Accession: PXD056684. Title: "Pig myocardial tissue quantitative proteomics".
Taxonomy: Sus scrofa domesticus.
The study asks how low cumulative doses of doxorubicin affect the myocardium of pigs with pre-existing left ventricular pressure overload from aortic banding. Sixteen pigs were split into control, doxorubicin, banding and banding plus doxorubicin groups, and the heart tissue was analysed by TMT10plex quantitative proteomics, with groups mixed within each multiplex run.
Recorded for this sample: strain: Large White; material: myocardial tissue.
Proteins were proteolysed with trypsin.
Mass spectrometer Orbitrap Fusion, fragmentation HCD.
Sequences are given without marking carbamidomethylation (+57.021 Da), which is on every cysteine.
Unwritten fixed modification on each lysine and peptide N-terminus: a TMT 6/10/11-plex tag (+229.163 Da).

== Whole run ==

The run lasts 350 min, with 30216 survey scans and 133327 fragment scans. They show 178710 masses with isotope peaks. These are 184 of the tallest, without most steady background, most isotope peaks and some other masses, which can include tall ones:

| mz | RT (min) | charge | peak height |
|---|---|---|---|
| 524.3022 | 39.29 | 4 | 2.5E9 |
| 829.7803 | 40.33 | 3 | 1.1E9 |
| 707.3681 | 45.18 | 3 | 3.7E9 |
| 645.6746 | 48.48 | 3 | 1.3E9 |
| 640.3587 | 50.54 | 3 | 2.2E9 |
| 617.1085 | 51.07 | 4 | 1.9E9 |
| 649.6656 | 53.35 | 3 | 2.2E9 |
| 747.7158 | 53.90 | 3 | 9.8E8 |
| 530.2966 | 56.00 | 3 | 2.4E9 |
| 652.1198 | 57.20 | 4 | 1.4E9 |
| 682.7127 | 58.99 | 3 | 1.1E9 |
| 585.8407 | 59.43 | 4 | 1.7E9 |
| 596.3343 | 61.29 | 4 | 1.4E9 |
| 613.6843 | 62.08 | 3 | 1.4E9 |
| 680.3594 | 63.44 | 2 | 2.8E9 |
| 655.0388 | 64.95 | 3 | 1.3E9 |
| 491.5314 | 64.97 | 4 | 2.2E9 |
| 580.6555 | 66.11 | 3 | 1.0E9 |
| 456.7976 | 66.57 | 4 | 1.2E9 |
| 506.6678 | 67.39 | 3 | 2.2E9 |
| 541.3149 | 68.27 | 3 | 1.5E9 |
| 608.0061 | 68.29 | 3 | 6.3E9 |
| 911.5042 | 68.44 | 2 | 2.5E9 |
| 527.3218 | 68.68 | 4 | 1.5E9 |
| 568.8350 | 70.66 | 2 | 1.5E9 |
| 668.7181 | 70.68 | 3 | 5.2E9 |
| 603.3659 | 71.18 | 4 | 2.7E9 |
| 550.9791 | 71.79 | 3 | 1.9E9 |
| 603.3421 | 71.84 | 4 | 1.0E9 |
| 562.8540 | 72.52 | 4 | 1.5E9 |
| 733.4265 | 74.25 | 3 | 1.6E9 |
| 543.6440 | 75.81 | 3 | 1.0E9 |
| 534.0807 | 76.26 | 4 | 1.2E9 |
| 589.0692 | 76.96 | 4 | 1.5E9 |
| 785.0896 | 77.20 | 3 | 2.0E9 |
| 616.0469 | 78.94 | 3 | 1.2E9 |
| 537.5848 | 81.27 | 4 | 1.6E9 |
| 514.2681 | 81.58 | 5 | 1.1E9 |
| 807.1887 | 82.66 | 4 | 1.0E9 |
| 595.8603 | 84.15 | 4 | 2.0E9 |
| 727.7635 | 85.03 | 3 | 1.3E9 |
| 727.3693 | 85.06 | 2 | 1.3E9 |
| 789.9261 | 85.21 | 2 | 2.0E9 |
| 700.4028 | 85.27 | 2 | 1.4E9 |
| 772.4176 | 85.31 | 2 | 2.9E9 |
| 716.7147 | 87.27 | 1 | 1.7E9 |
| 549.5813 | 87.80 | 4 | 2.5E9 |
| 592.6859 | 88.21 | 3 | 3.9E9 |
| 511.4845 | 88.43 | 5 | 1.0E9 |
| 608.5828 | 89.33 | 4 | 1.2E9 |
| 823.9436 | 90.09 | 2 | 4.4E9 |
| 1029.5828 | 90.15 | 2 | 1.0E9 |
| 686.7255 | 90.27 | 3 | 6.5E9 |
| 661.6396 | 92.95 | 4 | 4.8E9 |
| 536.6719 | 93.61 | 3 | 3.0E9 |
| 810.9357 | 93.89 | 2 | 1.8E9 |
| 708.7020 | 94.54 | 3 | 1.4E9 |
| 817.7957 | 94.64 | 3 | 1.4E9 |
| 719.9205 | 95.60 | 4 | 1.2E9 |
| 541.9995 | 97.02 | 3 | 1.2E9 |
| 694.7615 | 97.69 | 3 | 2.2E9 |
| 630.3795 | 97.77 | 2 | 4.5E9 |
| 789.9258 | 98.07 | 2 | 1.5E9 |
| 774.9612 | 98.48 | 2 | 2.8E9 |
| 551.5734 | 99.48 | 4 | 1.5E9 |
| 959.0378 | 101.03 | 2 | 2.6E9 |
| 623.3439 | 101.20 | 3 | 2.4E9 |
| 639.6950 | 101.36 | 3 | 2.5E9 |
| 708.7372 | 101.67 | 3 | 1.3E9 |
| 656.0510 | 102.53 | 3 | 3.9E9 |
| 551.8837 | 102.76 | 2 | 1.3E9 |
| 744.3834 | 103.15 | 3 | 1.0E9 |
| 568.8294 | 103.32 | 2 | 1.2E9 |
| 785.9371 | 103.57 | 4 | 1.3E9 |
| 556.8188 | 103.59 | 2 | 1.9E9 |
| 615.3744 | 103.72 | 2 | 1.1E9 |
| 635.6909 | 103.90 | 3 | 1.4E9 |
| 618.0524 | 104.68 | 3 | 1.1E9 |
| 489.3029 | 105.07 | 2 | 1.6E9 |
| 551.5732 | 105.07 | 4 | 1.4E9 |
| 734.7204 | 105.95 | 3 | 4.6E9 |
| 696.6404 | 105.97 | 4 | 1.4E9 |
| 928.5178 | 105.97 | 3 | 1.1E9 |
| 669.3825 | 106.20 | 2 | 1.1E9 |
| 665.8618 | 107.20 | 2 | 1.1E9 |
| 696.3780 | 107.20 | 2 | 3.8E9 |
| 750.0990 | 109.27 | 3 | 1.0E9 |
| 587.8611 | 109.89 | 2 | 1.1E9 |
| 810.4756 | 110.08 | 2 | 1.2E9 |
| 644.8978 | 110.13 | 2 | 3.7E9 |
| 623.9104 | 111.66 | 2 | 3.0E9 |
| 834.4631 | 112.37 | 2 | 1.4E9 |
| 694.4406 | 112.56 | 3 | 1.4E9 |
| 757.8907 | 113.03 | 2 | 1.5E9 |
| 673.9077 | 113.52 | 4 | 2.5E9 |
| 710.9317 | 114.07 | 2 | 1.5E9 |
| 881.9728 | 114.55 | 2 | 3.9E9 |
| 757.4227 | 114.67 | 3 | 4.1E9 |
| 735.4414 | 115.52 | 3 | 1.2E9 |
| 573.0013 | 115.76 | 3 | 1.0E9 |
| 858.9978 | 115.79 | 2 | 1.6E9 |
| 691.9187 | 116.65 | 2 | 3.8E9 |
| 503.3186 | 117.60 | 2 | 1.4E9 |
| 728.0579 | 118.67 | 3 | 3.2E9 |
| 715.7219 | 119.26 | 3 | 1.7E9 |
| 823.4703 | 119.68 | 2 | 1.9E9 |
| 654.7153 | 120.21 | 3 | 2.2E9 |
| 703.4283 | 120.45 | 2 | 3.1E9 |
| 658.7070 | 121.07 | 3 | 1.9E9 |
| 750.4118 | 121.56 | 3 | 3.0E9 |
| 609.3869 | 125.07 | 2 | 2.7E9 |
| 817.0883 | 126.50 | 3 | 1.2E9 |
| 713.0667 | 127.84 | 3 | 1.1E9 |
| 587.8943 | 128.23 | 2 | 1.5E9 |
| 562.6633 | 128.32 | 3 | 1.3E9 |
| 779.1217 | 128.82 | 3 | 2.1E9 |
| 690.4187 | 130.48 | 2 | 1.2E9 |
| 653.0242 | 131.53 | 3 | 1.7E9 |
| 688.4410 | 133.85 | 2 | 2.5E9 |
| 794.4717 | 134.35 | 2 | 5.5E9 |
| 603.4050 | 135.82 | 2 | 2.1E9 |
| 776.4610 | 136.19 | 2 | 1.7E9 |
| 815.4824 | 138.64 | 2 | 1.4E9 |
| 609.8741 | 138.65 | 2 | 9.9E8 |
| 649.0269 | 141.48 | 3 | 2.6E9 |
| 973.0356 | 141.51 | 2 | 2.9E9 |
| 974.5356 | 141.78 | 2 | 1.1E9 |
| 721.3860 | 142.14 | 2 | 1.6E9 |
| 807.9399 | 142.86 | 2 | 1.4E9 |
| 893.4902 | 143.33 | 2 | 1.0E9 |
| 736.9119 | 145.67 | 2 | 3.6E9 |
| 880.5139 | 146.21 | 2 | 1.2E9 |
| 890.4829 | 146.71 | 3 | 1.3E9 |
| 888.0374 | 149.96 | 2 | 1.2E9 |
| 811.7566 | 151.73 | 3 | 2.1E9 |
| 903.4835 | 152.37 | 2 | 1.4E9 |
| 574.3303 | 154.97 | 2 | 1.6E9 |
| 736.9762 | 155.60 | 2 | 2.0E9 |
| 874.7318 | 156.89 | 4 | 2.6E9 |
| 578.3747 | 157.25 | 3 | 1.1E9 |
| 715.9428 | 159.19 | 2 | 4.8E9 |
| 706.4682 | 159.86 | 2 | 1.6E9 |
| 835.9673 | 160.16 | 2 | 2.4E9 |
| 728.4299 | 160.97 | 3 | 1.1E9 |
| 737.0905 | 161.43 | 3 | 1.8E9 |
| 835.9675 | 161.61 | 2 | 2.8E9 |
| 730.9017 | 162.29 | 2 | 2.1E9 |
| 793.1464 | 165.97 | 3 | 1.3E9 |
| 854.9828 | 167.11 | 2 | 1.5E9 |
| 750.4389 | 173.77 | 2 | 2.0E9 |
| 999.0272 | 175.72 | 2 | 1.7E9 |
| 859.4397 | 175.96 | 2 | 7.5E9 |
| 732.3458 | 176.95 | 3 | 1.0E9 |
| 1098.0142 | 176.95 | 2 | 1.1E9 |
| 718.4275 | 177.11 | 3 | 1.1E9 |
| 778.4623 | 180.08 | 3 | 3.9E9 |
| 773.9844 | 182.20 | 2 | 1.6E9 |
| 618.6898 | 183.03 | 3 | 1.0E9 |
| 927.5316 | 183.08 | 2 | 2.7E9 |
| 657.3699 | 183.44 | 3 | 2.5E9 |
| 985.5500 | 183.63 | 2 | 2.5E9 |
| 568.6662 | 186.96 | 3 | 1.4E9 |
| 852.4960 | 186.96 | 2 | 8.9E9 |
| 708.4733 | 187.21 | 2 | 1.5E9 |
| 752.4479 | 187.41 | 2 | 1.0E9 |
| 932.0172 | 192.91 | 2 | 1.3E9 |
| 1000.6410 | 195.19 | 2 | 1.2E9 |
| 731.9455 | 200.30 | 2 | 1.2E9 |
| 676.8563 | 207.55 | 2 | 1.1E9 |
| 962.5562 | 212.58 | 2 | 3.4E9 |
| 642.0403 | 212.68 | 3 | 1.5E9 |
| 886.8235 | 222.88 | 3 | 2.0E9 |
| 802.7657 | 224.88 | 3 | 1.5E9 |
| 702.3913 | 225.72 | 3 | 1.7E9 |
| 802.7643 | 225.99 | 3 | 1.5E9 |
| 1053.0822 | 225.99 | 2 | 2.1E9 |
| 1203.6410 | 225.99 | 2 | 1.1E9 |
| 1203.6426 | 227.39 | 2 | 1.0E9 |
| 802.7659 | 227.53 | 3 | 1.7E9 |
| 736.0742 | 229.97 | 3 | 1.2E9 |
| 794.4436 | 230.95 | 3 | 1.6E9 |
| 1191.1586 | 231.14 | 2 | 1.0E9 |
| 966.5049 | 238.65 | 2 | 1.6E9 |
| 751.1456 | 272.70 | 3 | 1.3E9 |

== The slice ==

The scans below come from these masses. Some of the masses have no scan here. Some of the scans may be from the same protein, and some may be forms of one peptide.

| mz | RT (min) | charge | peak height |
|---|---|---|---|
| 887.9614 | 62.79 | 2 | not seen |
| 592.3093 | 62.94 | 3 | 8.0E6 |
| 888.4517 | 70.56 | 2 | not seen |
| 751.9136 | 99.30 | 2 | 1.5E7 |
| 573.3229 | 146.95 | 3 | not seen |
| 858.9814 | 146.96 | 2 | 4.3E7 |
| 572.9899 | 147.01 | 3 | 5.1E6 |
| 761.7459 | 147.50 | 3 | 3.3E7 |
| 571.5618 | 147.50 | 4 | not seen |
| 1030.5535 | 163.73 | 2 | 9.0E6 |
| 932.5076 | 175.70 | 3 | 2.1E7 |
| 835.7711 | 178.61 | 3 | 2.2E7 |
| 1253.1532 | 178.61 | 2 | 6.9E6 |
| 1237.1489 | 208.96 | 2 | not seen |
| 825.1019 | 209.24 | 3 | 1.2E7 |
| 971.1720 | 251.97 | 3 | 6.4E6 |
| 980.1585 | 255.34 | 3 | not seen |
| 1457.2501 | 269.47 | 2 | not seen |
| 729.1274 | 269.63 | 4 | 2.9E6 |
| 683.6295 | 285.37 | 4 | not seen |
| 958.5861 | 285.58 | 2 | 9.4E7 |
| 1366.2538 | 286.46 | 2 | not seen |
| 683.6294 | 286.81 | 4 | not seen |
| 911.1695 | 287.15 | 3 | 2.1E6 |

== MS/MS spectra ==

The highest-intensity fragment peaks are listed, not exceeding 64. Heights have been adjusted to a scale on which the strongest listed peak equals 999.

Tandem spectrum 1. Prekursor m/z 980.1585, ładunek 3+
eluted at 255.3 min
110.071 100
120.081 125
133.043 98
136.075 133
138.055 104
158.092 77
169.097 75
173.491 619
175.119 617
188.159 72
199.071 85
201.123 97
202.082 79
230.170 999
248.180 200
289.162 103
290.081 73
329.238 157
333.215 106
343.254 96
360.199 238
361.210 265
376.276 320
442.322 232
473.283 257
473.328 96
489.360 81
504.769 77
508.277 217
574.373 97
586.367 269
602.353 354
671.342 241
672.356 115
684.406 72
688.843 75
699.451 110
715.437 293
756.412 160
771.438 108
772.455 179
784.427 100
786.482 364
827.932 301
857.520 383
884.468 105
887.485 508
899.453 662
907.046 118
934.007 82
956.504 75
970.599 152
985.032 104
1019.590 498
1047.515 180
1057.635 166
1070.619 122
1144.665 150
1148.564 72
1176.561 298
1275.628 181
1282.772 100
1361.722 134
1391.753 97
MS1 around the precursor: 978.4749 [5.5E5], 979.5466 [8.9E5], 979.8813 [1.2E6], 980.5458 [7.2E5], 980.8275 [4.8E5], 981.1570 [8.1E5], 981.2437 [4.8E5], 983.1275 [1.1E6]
Fragment ions: y(1) at 175.119; y(2) at 289.162; y(3) at 360.199; y(4) at 473.283; y(5) at 586.367; y(6) at 699.451; y(7) at 786.482; y(8) at 857.520; y(9) at 970.599; y(10) at 1057.635; y(11) at 1144.665; y(13) at 1361.722; b(1) at 329.238; b(2) at 442.322; b(3) at 602.353; b(4) at 715.437; b(5) at 772.455; b(6) at 887.485; b(7) at 1047.515; b(8) at 1176.561; b(9) at 1275.628; y(1)-NH3 at 158.092; y(13)-H2O²⁺ at 672.356; a(8) at 1148.564; internal VT at 201.123; internal NS at 202.082; internal CE at 290.081; immonium C(cam) at 133.043; intact tag at 230.170
Putative peptide: VLCLGDCEVTNSGCSSLASLLLANR (prob. 99%)
Source protein: Ribonuclease inhibitor (RNH1, P10775)

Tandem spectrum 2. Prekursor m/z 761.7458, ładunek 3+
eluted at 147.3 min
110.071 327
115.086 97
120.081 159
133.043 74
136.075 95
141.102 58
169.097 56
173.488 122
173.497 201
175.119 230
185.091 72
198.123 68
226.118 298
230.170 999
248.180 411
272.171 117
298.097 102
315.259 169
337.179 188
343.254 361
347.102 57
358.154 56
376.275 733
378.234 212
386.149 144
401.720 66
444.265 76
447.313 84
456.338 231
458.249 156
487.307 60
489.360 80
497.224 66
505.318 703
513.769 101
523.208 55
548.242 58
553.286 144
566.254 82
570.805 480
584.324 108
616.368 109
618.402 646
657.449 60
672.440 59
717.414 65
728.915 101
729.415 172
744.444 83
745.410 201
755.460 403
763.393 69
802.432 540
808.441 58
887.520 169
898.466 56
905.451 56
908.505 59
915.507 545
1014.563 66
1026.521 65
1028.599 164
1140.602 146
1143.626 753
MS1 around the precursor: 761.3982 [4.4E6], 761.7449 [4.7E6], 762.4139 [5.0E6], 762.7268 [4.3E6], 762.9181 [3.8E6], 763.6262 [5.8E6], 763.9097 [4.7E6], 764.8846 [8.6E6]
Fragment ions: y(1) at 376.275; y(2) at 505.318; y(3) at 618.402; y(4) at 755.460; y(4)²⁺ at 378.234; y(5)²⁺ at 458.249; y(7) at 1140.602; y(7)²⁺ at 570.805; b(1) at 343.254; b(2) at 456.338; b(3) at 616.368; b(4) at 745.410; b(5) at 802.432; b(7) at 1028.599; b(8) at 1143.626; y(2)-H2O at 487.307; y(5)-NH3 at 898.466; y(6)-NH3 at 1026.521; y(6)-NH3²⁺ at 513.769; y(13)-H2O²⁺ at 905.451; a(1) at 315.259; a(4) at 717.414; internal PQ-CO at 198.123; internal PQ at 226.118; internal CH at 298.097; internal CEG at 347.102; internal PQC at 386.149; internal PQCH at 523.208; immonium H at 110.071; immonium C(cam) at 133.043; intact tag at 230.170
Putative peptide: LLCEGLLDPQCHLEK (prob. 99%)
Source protein: Ribonuclease inhibitor (RNH1, P10775)

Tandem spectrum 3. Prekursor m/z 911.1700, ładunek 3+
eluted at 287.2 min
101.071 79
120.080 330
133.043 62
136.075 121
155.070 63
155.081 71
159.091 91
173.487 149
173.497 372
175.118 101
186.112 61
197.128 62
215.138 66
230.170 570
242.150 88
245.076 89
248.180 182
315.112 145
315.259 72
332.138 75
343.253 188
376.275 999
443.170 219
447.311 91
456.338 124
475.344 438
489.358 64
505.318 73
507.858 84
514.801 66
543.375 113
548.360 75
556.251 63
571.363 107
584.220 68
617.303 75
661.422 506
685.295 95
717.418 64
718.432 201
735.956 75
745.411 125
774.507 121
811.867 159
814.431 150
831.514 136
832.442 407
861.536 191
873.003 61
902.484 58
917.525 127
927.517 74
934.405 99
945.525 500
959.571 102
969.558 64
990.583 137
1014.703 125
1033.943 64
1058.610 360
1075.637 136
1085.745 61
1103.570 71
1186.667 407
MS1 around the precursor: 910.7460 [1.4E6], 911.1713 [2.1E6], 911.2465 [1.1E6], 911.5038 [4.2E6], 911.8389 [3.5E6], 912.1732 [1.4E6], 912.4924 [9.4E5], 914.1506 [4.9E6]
Fragment ions: y(1) at 376.275; y(2) at 475.344; y(3) at 661.422; y(4) at 774.507; y(5) at 861.536; y(6) at 990.583; b(1) at 343.253; b(2) at 456.338; b(4) at 745.411; b(5) at 832.442; b(6) at 945.525; b(7) at 1058.610; b(8) at 1186.667; b(5)-H2O at 814.431; b(6)-H2O at 927.517; a(1) at 315.259; a(4) at 717.418; a(6) at 917.525; internal PG at 155.081; internal LQ at 242.150; internal PGC at 315.112; internal QPGC at 443.170; internal PGCQL at 556.251; internal PGCQLE at 685.295; immonium Q at 101.071; immonium C(cam) at 133.043; immonium W at 159.091; intact tag at 230.170
Putative peptide: LLCESLLQPGCQLESLWVK (prob. 99%)
Source protein: Ribonuclease inhibitor (RNH1, P10775)

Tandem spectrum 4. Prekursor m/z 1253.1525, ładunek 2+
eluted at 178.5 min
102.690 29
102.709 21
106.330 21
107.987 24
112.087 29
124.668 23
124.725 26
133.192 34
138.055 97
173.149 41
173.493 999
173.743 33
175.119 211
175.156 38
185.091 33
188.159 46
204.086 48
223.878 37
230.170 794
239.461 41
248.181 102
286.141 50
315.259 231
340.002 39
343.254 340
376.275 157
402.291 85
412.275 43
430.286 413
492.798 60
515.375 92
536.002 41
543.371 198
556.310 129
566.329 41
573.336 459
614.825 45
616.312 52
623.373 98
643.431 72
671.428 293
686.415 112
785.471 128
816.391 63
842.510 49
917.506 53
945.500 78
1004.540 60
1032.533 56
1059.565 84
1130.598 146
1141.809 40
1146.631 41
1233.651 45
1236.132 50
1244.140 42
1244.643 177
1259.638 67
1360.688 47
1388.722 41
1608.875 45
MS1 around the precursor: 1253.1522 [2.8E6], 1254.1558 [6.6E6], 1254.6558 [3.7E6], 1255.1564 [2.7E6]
Fragment ions: y(1) at 175.119; y(5) at 573.336; y(6) at 686.415; y(8) at 842.510; y(10) at 1059.565; y(11) at 1130.598; y(12) at 1259.638; y(13) at 1360.688; b(1) at 343.254; b(2) at 430.286; b(3) at 543.371; b(4) at 671.428; b(5) at 785.471; b(6) at 945.500; b(7) at 1032.533; y(5)-NH3 at 556.310; b(2)-H2O at 412.275; a(1) at 315.259; a(2) at 402.291; a(3) at 515.375; a(4) at 643.431; a(6) at 917.506; a(7) at 1004.540; p-H2O²⁺ at 1244.140; p-NH3²⁺ at 1244.643; internal PS at 185.091; internal PST at 286.141; immonium R-NH3 at 112.087; intact tag at 230.170
Putative peptide: LSLQNCSLTEAGCGVLPSTLR (prob. 99%)
Source protein: Ribonuclease inhibitor (RNH1, P10775)

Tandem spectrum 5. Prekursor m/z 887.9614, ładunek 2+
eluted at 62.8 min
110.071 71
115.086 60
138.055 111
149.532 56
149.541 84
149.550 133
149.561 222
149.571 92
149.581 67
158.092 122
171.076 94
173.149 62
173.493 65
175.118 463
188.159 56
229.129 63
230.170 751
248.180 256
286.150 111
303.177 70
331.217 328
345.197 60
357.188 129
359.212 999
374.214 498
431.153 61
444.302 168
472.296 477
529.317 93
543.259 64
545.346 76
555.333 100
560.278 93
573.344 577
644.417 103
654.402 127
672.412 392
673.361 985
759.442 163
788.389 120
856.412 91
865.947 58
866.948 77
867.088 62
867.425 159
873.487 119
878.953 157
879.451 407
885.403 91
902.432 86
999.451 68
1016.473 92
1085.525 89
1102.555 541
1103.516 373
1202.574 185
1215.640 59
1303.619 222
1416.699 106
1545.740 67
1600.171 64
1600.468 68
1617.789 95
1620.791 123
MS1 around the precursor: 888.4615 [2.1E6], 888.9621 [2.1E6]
Fragment ions: y(1) at 175.118; y(3) at 303.177; y(4) at 374.214; y(6) at 560.278; y(7) at 673.361; y(8) at 788.389; y(9) at 902.432; y(10) at 1016.473; y(12) at 1202.574; y(13) at 1303.619; y(14) at 1416.699; b(1) at 359.212; b(2) at 472.296; b(3) at 573.344; b(4) at 672.412; b(5) at 759.442; b(6) at 873.487; b(8) at 1102.555; b(9) at 1215.640; y(1)-NH3 at 158.092; y(2)-NH3 at 229.129; y(3)-NH3 at 286.150; y(4)-NH3 at 357.188; y(9)-NH3 at 885.403; y(10)-NH3 at 999.451; b(3)-H2O at 555.333; b(4)-H2O at 654.402; b(8)-NH3 at 1085.525; a(1) at 331.217; a(2) at 444.302; a(3) at 545.346; a(4) at 644.417; p-H2O²⁺ at 878.953; p-NH3²⁺ at 879.451; internal SNND at 431.153; intact tag at 230.170
Putative peptide: ELTVSNNDIGEAGAR (prob. 99%)
Source protein: Ribonuclease inhibitor (RNH1, P10775)

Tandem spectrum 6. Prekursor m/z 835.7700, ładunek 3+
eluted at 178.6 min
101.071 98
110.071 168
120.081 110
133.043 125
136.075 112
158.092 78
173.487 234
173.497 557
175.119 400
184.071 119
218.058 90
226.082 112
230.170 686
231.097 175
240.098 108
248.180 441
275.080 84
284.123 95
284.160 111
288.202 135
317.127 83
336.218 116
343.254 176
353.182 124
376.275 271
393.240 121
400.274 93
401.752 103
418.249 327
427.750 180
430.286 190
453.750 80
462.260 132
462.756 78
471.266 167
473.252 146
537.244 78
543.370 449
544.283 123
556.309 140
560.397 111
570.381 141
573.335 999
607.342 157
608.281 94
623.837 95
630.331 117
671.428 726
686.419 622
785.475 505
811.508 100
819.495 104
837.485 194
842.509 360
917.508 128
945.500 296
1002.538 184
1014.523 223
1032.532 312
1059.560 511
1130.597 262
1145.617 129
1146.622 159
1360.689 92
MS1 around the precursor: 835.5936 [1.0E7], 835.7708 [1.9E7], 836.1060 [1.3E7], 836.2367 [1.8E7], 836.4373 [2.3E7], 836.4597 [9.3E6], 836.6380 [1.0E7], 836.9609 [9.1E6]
The same neutral mass as scan 4, at another charge and at about the same time. The peaks in common include that scan's b(7), y(1), y(5), y(6), y(8), y(10), y(11) and y(13).
Fragment ions: y(1) at 175.119; y(2) at 288.202; y(5) at 573.335; y(6) at 686.419; y(8) at 842.509; y(9) at 1002.538; y(10) at 1059.560; y(11) at 1130.597; y(13) at 1360.689; b(1) at 343.254; b(2) at 430.286; b(3) at 543.370; b(4) at 671.428; b(5) at 785.475; b(6) at 945.500; b(7) at 1032.532; b(8) at 1145.617; y(1)-NH3 at 158.092; y(5)-NH3 at 556.309; b(7)-H2O at 1014.523; a(6) at 917.508; internal GC at 218.058; internal TE at 231.097; internal NC at 275.080; internal CGV at 317.127; immonium Q at 101.071; immonium C(cam) at 133.043; intact tag at 230.170; b(8)+i at 1146.622
Putative peptide: LSLQNCSLTEAGCGVLPSTLR (prob. 99%)
Source protein: Ribonuclease inhibitor (RNH1, P10775)

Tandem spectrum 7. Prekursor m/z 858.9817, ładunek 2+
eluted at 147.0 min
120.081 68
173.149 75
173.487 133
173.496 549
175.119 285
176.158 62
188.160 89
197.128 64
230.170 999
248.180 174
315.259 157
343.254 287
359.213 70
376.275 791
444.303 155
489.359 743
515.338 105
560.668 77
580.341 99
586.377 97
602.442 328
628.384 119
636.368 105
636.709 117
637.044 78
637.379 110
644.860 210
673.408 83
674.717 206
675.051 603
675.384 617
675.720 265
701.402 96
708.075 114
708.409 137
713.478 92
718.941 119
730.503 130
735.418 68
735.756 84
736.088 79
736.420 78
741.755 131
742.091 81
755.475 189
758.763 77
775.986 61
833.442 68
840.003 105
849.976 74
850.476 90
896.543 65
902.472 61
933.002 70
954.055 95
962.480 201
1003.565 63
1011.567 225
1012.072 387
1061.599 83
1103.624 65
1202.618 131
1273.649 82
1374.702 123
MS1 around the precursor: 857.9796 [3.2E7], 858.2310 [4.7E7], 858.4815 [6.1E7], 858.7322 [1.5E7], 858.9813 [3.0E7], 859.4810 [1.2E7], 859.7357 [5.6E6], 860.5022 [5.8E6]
Fragment ions: y(1) at 175.119; y(7) at 755.475; y(11) at 1202.618; y(12) at 1273.649; y(13) at 1374.702; b(1) at 343.254; b(2) at 444.303; b(3) at 515.338; b(4) at 586.377; b(5) at 673.408; b(6) at 833.442; b(7) at 962.480; a(1) at 315.259; p-H2O²⁺ at 849.976; intact tag at 230.170; p-H2O²⁺+i at 850.476
Putative peptide: LTAASCEPLASVLR (prob. 99%)
Source protein: Ribonuclease inhibitor (RNH1, P10775)

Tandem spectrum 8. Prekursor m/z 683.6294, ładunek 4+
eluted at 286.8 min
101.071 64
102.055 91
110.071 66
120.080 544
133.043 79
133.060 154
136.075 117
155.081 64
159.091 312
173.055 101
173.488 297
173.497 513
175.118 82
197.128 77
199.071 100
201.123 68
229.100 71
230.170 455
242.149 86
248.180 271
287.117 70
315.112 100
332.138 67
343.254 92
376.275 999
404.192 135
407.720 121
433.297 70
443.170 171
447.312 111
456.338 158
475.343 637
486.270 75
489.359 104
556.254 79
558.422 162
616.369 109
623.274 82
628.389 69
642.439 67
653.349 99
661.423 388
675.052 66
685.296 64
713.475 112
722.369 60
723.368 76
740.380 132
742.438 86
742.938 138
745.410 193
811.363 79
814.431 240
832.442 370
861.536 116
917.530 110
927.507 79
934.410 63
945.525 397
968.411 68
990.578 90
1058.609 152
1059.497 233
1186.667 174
Same neutral mass as scan 3, in a different charge state and at about the same time. Recurring here: scan 3's b(6), b(7), b(8), y(1), y(2), y(3), y(5) and y(6).
Fragment ions: y(1) at 376.275; y(2) at 475.343; y(3) at 661.423; y(5) at 861.536; y(6) at 990.578; b(1) at 343.254; b(2) at 456.338; b(3) at 616.369; b(4) at 745.410; b(5) at 832.442; b(6) at 945.525; b(7) at 1058.609; b(8) at 1186.667; b(5)-H2O at 814.431; b(6)-H2O at 927.507; a(6) at 917.530; internal PG at 155.081; internal SL at 201.123; internal LQ at 242.149; internal PGC at 315.112; internal QPGC at 443.170; internal SLWV at 486.270; internal PGCQL at 556.254; internal PGCQLE at 685.296; immonium Q at 101.071; immonium E at 102.055; immonium C(cam) at 133.043; immonium W at 159.091; intact tag at 230.170
Putative peptide: LLCESLLQPGCQLESLWVK (prob. 99%)
Source protein: Ribonuclease inhibitor (RNH1, P10775)

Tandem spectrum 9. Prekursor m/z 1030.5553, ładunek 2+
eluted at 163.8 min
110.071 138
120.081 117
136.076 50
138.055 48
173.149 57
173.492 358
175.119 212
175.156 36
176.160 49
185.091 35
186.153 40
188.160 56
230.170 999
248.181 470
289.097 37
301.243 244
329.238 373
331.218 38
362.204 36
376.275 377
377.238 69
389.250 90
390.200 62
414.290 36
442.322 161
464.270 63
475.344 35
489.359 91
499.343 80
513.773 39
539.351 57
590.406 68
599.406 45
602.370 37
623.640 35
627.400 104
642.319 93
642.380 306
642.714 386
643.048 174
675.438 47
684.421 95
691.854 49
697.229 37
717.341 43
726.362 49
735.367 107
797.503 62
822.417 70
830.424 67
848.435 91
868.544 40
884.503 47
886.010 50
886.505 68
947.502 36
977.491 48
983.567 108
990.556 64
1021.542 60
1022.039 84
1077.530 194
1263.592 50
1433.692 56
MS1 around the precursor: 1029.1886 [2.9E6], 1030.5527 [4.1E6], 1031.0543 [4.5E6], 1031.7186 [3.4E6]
Fragment ions: y(1) at 175.119; y(3) at 389.250; y(9) at 1077.530; y(11) at 1263.592; y(13) at 1433.692; b(1) at 329.238; b(2) at 442.322; b(3) at 499.343; b(4) at 627.400; b(5) at 684.421; b(6) at 797.503; b(7) at 868.544; b(8) at 983.567; a(1) at 301.243; a(4) at 599.406; p-H2O²⁺ at 1021.542; p-NH3²⁺ at 1022.039; intact tag at 230.170
Putative peptide: VLGQGLADSACQLETLR (prob. 99%)
Source protein: Ribonuclease inhibitor (RNH1, P10775)

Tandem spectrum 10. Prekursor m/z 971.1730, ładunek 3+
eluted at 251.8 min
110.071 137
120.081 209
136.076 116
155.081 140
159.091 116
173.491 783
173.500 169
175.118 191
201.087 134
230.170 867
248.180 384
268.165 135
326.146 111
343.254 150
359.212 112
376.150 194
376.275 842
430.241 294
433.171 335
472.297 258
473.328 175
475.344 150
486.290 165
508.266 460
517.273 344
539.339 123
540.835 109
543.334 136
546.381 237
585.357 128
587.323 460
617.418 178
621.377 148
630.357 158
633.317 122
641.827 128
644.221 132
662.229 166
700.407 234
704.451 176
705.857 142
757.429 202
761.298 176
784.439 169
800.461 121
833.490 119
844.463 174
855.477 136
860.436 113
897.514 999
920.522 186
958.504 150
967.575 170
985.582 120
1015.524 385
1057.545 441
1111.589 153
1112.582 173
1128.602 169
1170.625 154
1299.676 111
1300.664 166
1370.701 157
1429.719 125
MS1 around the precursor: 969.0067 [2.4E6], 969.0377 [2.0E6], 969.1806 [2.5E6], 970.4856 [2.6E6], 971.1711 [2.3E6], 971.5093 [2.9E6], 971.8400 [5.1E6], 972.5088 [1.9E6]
Fragment ions: y(1) at 175.118; y(4) at 430.241; y(5) at 517.273; y(6) at 630.357; y(8) at 800.461; y(9) at 897.514; y(10) at 1057.545; y(11) at 1170.625; y(12) at 1299.676; y(13) at 1370.701; b(1) at 359.212; b(2) at 472.297; b(3) at 587.323; b(4) at 700.407; b(5) at 757.429; b(6) at 844.463; b(7) at 958.504; b(8) at 1015.524; b(9) at 1128.602; b(11) at 1300.664; y(12)-NH3²⁺ at 641.827; b(9)-NH3 at 1111.589; internal PGL at 268.165; intact tag at 230.170
Putative peptide: ELDLGSNGLGDAGIAELCPGLLSPASR (prob. 99%)
Source protein: Ribonuclease inhibitor (RNH1, P10775)

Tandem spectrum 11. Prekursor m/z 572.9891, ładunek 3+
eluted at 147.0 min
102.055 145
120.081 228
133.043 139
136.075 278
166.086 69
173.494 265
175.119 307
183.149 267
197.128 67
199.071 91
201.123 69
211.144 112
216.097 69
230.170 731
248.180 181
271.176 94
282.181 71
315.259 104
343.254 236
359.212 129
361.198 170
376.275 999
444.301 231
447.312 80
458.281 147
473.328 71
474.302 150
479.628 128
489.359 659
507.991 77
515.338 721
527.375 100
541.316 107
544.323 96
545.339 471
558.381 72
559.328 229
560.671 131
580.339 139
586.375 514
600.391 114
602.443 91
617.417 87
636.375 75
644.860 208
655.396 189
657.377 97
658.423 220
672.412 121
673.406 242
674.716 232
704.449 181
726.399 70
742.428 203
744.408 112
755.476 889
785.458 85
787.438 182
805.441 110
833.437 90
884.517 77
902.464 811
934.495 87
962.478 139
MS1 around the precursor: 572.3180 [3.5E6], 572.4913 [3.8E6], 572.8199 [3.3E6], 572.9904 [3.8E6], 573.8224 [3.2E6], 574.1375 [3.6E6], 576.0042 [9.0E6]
Same neutral mass as scan 7, at another charge and at about the same time. Recurring here: scan 7's b(2), b(3), b(4), b(5), b(6), b(7), y(1) and y(7).
Fragment ions: y(1) at 175.119; y(4) at 474.302; y(5) at 545.339; y(6) at 658.423; y(7) at 755.476; y(8) at 884.517; b(1) at 343.254; b(2) at 444.301; b(3) at 515.338; b(4) at 586.375; b(5) at 673.406; b(6) at 833.437; b(7) at 962.478; y(2)-NH3 at 271.176; b(5)-H2O at 655.396; a(1) at 315.259; a(4) at 558.381; a(6) at 805.441; internal PLA at 282.181; immonium E at 102.055; immonium C(cam) at 133.043; intact tag at 230.170
Putative peptide: LTAASCEPLASVLR (prob. 99%)
Source protein: Ribonuclease inhibitor (RNH1, P10775)
Another precursor seems to contribute: EVTLDDISQIK (3+), giving y(1) at 376.275; b(2) at 458.281; y(2) at 489.359; b(3) at 559.328; y(3) at 617.417; b(4) at 672.412; y(4) at 704.449; b(5) at 787.438; b(6) at 902.464

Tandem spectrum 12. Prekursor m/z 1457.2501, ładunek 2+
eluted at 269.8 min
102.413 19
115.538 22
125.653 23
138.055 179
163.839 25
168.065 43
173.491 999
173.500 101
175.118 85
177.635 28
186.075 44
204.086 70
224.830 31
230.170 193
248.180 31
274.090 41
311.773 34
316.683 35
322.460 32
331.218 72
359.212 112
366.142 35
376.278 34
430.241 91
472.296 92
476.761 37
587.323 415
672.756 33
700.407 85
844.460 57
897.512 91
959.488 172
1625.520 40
Fragment ions: y(1) at 175.118; y(4) at 430.241; y(9) at 897.512; b(1) at 359.212; b(2) at 472.296; b(3) at 587.323; b(4) at 700.407; b(6) at 844.460; b(7) at 959.488; a(1) at 331.218; intact tag at 230.170
Putative peptide: ELDLGSN[+0.9840]GLGDAGIAELCPGLLSPASR with an M+1 precursor (prob. 90%)
Source protein: Ribonuclease inhibitor (RNH1, P10775)

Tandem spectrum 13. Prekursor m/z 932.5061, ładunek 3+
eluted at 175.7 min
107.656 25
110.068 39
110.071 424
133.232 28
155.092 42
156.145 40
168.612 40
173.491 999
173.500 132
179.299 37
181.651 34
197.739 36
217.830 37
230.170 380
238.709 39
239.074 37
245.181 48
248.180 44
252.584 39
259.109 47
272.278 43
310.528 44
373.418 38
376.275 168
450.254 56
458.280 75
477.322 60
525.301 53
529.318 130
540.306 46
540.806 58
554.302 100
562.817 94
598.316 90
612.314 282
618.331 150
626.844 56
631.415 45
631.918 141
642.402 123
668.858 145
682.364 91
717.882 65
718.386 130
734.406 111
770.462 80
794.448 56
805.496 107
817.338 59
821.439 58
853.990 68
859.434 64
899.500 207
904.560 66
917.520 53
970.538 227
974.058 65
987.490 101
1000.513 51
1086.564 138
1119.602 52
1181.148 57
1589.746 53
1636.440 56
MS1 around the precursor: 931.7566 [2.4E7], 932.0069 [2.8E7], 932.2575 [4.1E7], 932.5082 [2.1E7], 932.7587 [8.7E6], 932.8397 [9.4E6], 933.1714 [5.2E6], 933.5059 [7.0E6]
Fragment ions: y(1) at 376.275; y(4) at 734.406; y(5) at 821.439; y(8) at 1119.602; b(6) at 859.434; b(8) at 987.490; b(9) at 1086.564; b(10)²⁺ at 612.314; b(11)²⁺ at 668.858; b(12)²⁺ at 718.386; immonium H at 110.071; intact tag at 230.170
Putative peptide: TNELGDAGVHLVLQGLQSPTCK (prob. 90%)
Source protein: Ribonuclease inhibitor (RNH1, P10775)

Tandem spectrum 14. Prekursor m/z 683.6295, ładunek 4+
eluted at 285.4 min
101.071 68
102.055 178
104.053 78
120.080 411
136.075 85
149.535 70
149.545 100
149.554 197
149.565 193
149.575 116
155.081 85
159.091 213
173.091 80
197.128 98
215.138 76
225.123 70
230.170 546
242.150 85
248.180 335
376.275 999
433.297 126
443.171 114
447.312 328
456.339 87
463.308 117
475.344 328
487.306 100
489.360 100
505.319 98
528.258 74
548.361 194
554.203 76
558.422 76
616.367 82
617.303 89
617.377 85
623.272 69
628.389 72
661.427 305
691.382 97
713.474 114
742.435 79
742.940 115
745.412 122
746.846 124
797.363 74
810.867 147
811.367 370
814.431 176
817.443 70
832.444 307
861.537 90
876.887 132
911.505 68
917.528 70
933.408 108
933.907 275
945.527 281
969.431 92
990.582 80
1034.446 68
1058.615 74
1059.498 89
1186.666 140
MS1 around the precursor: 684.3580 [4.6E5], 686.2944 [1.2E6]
Same precursor as scan 8. The peaks in common include that scan's b(6), b(7), b(8), y(1), y(2), y(3), y(5) and y(6).
Fragment ions: y(1) at 376.275; y(2) at 475.344; y(3) at 661.427; y(5) at 861.537; y(6) at 990.582; b(2) at 456.339; b(3) at 616.367; b(4) at 745.412; b(5) at 832.444; b(6) at 945.527; b(7) at 1058.615; b(8) at 1186.666; b(5)-H2O at 814.431; a(6) at 917.528; internal QPGC at 443.171; immonium Q at 101.071; immonium E at 102.055; immonium W at 159.091; intact tag at 230.170
Putative peptide: LLCESLLQPGCQLESLWVK (prob. 99%)
Source protein: Ribonuclease inhibitor (RNH1, P10775)

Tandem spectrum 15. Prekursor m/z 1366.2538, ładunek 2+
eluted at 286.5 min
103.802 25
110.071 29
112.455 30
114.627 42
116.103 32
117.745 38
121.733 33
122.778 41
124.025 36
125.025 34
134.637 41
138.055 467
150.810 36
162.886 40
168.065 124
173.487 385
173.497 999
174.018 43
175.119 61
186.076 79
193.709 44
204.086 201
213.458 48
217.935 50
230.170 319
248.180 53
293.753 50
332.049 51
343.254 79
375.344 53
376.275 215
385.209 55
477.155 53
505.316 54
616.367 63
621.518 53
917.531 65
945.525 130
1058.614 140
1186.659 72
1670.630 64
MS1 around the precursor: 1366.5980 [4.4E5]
Same neutral mass as scan 14, in a different charge state. Shared peaks include that scan's b(3), b(6), b(7), b(8) and y(1).
Fragment ions: y(1) at 376.275; b(1) at 343.254; b(3) at 616.367; b(6) at 945.525; b(7) at 1058.614; b(8) at 1186.659; a(6) at 917.531; intact tag at 230.170
Putative peptide: LLCESLLQPGCQLESLWVK (prob. 90%)
Source protein: Ribonuclease inhibitor (RNH1, P10775)

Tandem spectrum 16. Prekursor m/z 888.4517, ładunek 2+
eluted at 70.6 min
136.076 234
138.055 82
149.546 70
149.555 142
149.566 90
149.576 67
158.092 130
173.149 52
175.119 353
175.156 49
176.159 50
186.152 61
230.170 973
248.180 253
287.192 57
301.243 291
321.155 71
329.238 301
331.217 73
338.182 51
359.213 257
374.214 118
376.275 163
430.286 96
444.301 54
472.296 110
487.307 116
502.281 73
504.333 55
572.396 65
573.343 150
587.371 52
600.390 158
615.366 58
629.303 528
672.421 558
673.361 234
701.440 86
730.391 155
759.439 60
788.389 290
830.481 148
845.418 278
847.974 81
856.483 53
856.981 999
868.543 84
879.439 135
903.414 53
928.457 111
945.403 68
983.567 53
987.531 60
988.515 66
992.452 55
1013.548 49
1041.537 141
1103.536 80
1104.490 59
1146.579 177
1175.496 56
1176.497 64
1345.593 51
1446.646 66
Against scan 5, this peptide measures about 0.98 Da heavier. The peaks in common include that scan's b(1), b(2), b(3), b(5), y(1), y(4), y(7) and y(8). Shifted by that mass: scan 5's b(8) to 1103.536, y(9) to 903.414.
Fragment ions: y(1) at 175.119; y(4) at 374.214; y(7) at 673.361; y(8) at 788.389; y(9) at 903.414; y(11) at 1104.490; b(1) at 359.213; b(2) at 472.296; b(3) at 573.343; b(5) at 759.439; b(7) at 988.515; b(8) at 1103.536; y(1)-NH3 at 158.092; a(1) at 331.217; a(2) at 444.301; p-H2O²⁺ at 879.439; intact tag at 230.170
Putative peptide: ELTVSNN[+0.9840]DIGEAGAR (prob. 98%)
Source protein: Ribonuclease inhibitor (RNH1, P10775)
Another precursor seems to contribute: VTGLTENSDYQYR (2+), giving y(2) at 338.182; b(2) at 430.286; b(3) at 487.307; b(4) at 600.390; y(4) at 629.303; b(5) at 701.440; b(6) at 830.481; y(7) at 945.403; b(9) at 1146.579; y(9) at 1175.496; y(11) at 1345.593; y(12) at 1446.646

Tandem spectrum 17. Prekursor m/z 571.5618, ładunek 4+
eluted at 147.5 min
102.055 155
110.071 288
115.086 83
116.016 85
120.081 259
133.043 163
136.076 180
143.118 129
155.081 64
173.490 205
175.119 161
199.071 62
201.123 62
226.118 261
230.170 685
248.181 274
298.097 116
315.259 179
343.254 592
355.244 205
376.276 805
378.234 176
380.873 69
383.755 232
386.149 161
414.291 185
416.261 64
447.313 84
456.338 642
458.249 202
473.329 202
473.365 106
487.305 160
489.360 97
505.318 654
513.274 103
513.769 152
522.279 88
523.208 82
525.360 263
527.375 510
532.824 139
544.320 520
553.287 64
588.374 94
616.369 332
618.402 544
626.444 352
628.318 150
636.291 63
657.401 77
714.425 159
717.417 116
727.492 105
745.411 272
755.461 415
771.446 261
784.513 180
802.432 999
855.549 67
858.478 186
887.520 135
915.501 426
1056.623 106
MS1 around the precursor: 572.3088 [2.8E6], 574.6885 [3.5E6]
The same neutral mass as scan 2, at another charge and at about the same time. The peaks in common include scan 2's b(4), b(5), y(1), y(2), y(3), y(4), y(4)²⁺ and y(5)²⁺.
Fragment ions: y(1) at 376.276; y(2) at 505.318; y(3) at 618.402; y(4) at 755.461; y(4)²⁺ at 378.234; y(5)²⁺ at 458.249; y(6)²⁺ at 522.279; y(7)³⁺ at 380.873; y(8)²⁺ at 628.318; b(1) at 343.254; b(2) at 456.338; b(3) at 616.369; b(4) at 745.411; b(5) at 802.432; y(2)-H2O at 487.305; y(6)-H2O²⁺ at 513.274; y(6)-NH3²⁺ at 513.769; a(1) at 315.259; a(3) at 588.374; a(4) at 717.417; internal PQ at 226.118; internal CH at 298.097; internal PQC at 386.149; internal PQCH at 523.208; internal PQCHL at 636.291; immonium E at 102.055; immonium H at 110.071; immonium C(cam) at 133.043; intact tag at 230.170
Putative peptide: LLCEGLLDPQCHLEK (prob. 99%)
Source protein: Ribonuclease inhibitor (RNH1, P10775)

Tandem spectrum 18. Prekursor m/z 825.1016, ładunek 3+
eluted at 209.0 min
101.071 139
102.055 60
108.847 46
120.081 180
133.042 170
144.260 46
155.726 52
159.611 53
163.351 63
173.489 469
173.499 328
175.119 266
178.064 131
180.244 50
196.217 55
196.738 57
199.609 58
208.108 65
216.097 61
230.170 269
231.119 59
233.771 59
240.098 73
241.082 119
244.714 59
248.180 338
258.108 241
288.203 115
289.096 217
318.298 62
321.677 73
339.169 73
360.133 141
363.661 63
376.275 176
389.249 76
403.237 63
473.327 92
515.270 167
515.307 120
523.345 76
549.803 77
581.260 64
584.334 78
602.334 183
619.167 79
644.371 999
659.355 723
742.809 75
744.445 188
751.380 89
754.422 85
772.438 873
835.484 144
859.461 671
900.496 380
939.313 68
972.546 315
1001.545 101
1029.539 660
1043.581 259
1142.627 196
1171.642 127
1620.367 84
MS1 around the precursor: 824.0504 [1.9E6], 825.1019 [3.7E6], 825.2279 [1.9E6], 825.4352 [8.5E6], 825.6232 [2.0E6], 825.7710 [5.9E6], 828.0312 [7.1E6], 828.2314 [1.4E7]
Fragment ions: y(1) at 175.119; y(2) at 288.203; y(3) at 389.249; y(6) at 644.371; y(8) at 859.461; y(9) at 972.546; y(10) at 1043.581; y(11) at 1171.642; b(3) at 515.307; b(4) at 602.334; b(5) at 659.355; b(6) at 772.438; b(7) at 900.496; b(8) at 1029.539; b(9) at 1142.627; b(6)-H2O at 754.422; a(6) at 744.445; a(8) at 1001.545; internal SQ at 216.097; internal QE-H2O at 240.098; internal QE at 258.108; internal CQ at 289.096; internal CQA at 360.133; immonium Q at 101.071; immonium E at 102.055; immonium C(cam) at 133.042; intact tag at 230.170
Putative peptide: LGDSGIQELCQALSQPGTTLR (prob. 99%)
Source protein: Ribonuclease inhibitor (RNH1, P10775)

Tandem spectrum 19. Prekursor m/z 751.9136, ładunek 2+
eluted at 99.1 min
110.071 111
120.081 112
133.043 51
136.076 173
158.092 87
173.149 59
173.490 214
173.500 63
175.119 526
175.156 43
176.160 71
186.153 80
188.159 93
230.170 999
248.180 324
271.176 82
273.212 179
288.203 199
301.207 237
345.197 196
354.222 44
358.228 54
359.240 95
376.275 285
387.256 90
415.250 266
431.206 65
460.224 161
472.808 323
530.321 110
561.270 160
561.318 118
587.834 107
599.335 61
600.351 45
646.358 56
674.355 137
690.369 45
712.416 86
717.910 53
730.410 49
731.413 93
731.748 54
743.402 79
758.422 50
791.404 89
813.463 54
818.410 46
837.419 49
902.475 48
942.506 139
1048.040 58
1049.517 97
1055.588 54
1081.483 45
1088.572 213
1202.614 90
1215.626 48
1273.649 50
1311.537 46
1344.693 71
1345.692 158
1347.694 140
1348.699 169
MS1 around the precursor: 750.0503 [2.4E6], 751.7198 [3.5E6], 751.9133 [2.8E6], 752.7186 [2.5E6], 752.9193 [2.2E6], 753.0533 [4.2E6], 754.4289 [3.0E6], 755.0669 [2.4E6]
Fragment ions: y(1) at 175.119; y(2) at 288.203; y(4) at 561.318; y(5) at 690.369; y(6) at 791.404; y(9) at 1088.572; y(10) at 1202.614; b(1) at 301.207; b(2) at 415.250; b(4) at 599.335; b(5) at 712.416; b(6) at 813.463; b(7) at 942.506; b(8) at 1055.588; b(9) at 1215.626; y(1)-NH3 at 158.092; y(2)-NH3 at 271.176; y(3)-NH3 at 431.206; a(1) at 273.212; a(2) at 387.256; p-NH3²⁺ at 743.402; immonium C(cam) at 133.043; intact tag at 230.170
Putative peptide: ANPSLTELCLR (prob. 99%)
Source protein: Ribonuclease inhibitor (RNH1, P10775)
Another precursor seems to contribute: DDTIYEDDDVKEAIR (3+), giving y(3) at 359.240; b(2) at 460.224; b(3) at 561.270; b(4) at 674.355; b(5) at 837.419; b(7) at 1081.483; b(9) at 1311.537

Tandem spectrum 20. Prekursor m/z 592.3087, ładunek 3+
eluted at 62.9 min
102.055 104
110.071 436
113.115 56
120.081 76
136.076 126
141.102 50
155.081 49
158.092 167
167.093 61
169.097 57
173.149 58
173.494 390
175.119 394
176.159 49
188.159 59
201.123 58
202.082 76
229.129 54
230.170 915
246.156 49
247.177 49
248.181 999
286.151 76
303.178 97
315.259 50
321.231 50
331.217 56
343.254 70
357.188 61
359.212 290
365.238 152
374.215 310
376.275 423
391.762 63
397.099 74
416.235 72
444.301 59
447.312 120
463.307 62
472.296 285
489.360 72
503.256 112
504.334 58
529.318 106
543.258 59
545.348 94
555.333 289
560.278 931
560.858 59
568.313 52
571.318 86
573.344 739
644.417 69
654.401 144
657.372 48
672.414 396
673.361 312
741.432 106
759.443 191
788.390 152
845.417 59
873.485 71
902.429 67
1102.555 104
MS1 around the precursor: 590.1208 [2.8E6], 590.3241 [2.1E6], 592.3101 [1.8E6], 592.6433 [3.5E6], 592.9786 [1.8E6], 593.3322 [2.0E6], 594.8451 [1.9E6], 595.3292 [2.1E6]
The same neutral mass as scan 5, in a different charge state and at about the same time. Recurring here: that scan's b(8), y(1), y(3), y(4), y(6), y(7), y(8) and y(9).
Fragment ions: y(1) at 175.119; y(2) at 246.156; y(3) at 303.178; y(4) at 374.215; y(5) at 503.256; y(6) at 560.278; y(7) at 673.361; y(8) at 788.390; y(9) at 902.429; b(1) at 359.212; b(2) at 472.296; b(3) at 573.344; b(4) at 672.414; b(5) at 759.443; b(6) at 873.485; b(8) at 1102.555; y(1)-NH3 at 158.092; y(2)-NH3 at 229.129; y(3)-NH3 at 286.151; y(4)-NH3 at 357.188; b(3)-H2O at 555.333; b(4)-H2O at 654.401; b(5)-H2O at 741.432; a(1) at 331.217; a(2) at 444.301; a(3) at 545.348; a(4) at 644.417; internal TV at 201.123; internal SN at 202.082; immonium E at 102.055; intact tag at 230.170
Putative peptide: ELTVSNNDIGEAGAR (prob. 99%)
Source protein: Ribonuclease inhibitor (RNH1, P10775)

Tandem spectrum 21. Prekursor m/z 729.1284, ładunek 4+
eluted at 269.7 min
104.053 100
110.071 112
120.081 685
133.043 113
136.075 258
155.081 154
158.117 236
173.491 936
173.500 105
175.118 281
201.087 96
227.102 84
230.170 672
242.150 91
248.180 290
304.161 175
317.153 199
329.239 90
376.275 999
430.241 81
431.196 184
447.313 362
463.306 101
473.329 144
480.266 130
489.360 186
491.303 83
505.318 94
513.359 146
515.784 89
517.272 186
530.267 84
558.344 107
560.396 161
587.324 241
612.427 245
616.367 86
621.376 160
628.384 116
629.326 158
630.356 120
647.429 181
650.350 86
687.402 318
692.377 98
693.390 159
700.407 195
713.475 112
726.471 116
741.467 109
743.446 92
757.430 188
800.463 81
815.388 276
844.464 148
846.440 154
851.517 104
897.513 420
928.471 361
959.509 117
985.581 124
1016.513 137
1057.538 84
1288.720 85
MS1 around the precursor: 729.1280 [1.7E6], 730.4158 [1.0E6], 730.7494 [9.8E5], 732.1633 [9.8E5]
Fragment ions: y(1) at 175.118; y(4) at 430.241; y(5) at 517.272; y(6) at 630.356; y(7) at 743.446; y(8) at 800.463; y(9) at 897.513; y(10) at 1057.538; y(12)²⁺ at 650.350; b(3) at 587.324; b(4) at 700.407; b(5) at 757.430; b(6) at 844.464; b(8) at 1016.513; immonium C(cam) at 133.043; intact tag at 230.170
Putative peptide: ELDLGSN[+0.9840]GLGDAGIAELCPGLLSPASR with an M+1 precursor (prob. 90%)
Source protein: Ribonuclease inhibitor (RNH1, P10775)

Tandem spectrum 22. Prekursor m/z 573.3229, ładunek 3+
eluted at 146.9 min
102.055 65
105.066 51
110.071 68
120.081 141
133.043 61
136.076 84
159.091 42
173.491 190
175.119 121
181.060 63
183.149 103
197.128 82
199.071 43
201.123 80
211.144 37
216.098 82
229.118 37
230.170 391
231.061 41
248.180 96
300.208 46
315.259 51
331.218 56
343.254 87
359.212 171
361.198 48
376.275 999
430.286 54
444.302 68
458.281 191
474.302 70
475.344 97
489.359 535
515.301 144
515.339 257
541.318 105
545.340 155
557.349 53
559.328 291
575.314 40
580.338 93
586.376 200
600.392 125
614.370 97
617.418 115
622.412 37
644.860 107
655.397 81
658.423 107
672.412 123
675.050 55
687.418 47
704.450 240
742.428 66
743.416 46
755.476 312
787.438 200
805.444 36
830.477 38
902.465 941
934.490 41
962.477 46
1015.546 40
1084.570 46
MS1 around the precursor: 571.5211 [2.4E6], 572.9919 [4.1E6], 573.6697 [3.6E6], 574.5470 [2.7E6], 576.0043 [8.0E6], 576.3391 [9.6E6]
Fragment ions: y(1) at 175.119; y(4) at 474.302; y(5) at 545.340; y(6) at 658.423; y(7) at 755.476; b(1) at 343.254; b(2) at 444.302; b(3) at 515.339; b(4) at 586.376; b(7) at 962.477; b(5)-H2O at 655.397; a(1) at 315.259; a(7) at 934.490; immonium E at 102.055; immonium C(cam) at 133.043; intact tag at 230.170
Putative peptide: LTAASCEPLASVLR with an M+1 precursor (prob. 99%)
Source protein: Ribonuclease inhibitor (RNH1, P10775)

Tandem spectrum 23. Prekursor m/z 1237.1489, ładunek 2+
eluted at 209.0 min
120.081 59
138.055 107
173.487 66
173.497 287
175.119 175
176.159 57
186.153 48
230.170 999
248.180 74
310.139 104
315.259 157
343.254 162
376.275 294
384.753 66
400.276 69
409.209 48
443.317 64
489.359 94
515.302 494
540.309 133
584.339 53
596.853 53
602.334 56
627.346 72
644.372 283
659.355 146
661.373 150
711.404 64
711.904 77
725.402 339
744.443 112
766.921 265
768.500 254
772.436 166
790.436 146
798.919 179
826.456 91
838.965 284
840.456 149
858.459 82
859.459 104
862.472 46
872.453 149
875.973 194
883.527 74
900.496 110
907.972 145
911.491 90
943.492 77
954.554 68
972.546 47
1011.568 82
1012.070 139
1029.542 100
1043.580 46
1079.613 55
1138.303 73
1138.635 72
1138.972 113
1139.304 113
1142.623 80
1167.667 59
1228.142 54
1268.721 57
The same neutral mass as scan 18, in a different charge state and at about the same time. The peaks in common include scan 18's b(7), b(8), b(9), y(1), y(6), y(8), y(9) and y(10).
Fragment ions: y(1) at 175.119; y(6) at 644.372; y(8) at 859.459; y(9) at 972.546; y(10) at 1043.580; y(16)²⁺ at 907.972; b(1) at 343.254; b(2) at 400.276; b(3) at 515.302; b(4) at 602.334; b(5) at 659.355; b(6) at 772.436; b(7) at 900.496; b(8) at 1029.542; b(9) at 1142.623; y(6)-NH3 at 627.346; a(1) at 315.259; a(6) at 744.443; p-H2O²⁺ at 1228.142; intact tag at 230.170
Putative peptide: LGDSGIQELCQALSQPGTTLR (prob. 99%)
Source protein: Ribonuclease inhibitor (RNH1, P10775)

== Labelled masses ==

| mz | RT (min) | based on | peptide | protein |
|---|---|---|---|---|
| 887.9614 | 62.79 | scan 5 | ELTVSNNDIGEAGAR | RNH1 |
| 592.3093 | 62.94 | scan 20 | ELTVSNNDIGEAGAR | RNH1 |
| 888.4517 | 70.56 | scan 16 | ELTVSNN[+0.9840]DIGEAGAR | RNH1 |
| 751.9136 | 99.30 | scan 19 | ANPSLTELCLR | RNH1 |
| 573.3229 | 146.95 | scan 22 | LTAASCEPLASVLR with an M+1 precursor | RNH1 |
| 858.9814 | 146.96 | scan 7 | LTAASCEPLASVLR | RNH1 |
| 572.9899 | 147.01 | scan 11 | LTAASCEPLASVLR | RNH1 |
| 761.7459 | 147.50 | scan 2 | LLCEGLLDPQCHLEK | RNH1 |
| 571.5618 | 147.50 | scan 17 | LLCEGLLDPQCHLEK | RNH1 |
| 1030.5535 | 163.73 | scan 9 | VLGQGLADSACQLETLR | RNH1 |
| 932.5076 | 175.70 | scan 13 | TNELGDAGVHLVLQGLQSPTCK | RNH1 |
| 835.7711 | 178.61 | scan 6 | LSLQNCSLTEAGCGVLPSTLR | RNH1 |
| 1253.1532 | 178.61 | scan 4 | LSLQNCSLTEAGCGVLPSTLR | RNH1 |
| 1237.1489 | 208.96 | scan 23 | LGDSGIQELCQALSQPGTTLR | RNH1 |
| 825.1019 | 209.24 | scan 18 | LGDSGIQELCQALSQPGTTLR | RNH1 |
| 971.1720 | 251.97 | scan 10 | ELDLGSNGLGDAGIAELCPGLLSPASR | RNH1 |
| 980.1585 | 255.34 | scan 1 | VLCLGDCEVTNSGCSSLASLLLANR | RNH1 |
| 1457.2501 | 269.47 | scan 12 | ELDLGSN[+0.9840]GLGDAGIAELCPGLLSPASR with an M+1 precursor | RNH1 |
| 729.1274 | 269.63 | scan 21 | ELDLGSN[+0.9840]GLGDAGIAELCPGLLSPASR with an M+1 precursor | RNH1 |
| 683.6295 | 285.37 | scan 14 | LLCESLLQPGCQLESLWVK | RNH1 |
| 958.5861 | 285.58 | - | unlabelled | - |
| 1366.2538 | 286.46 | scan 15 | LLCESLLQPGCQLESLWVK | RNH1 |
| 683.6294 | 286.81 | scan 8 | LLCESLLQPGCQLESLWVK | RNH1 |
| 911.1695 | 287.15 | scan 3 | LLCESLLQPGCQLESLWVK | RNH1 |

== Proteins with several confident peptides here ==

- Scans 1, 2, 3, 4, 5, 6, 7, 8, 9, 10, 11, 12, 13, 14, 15, 16, 17, 18, 19, 20, 21, 22 and 23: 11 peptides of Ribonuclease inhibitor (RNH1, P10775). These scans cover residues 49-81, 85-105, 127-141, 149-162, 169-200, 226-252, 298-316 and 348-393 of its 456 residues.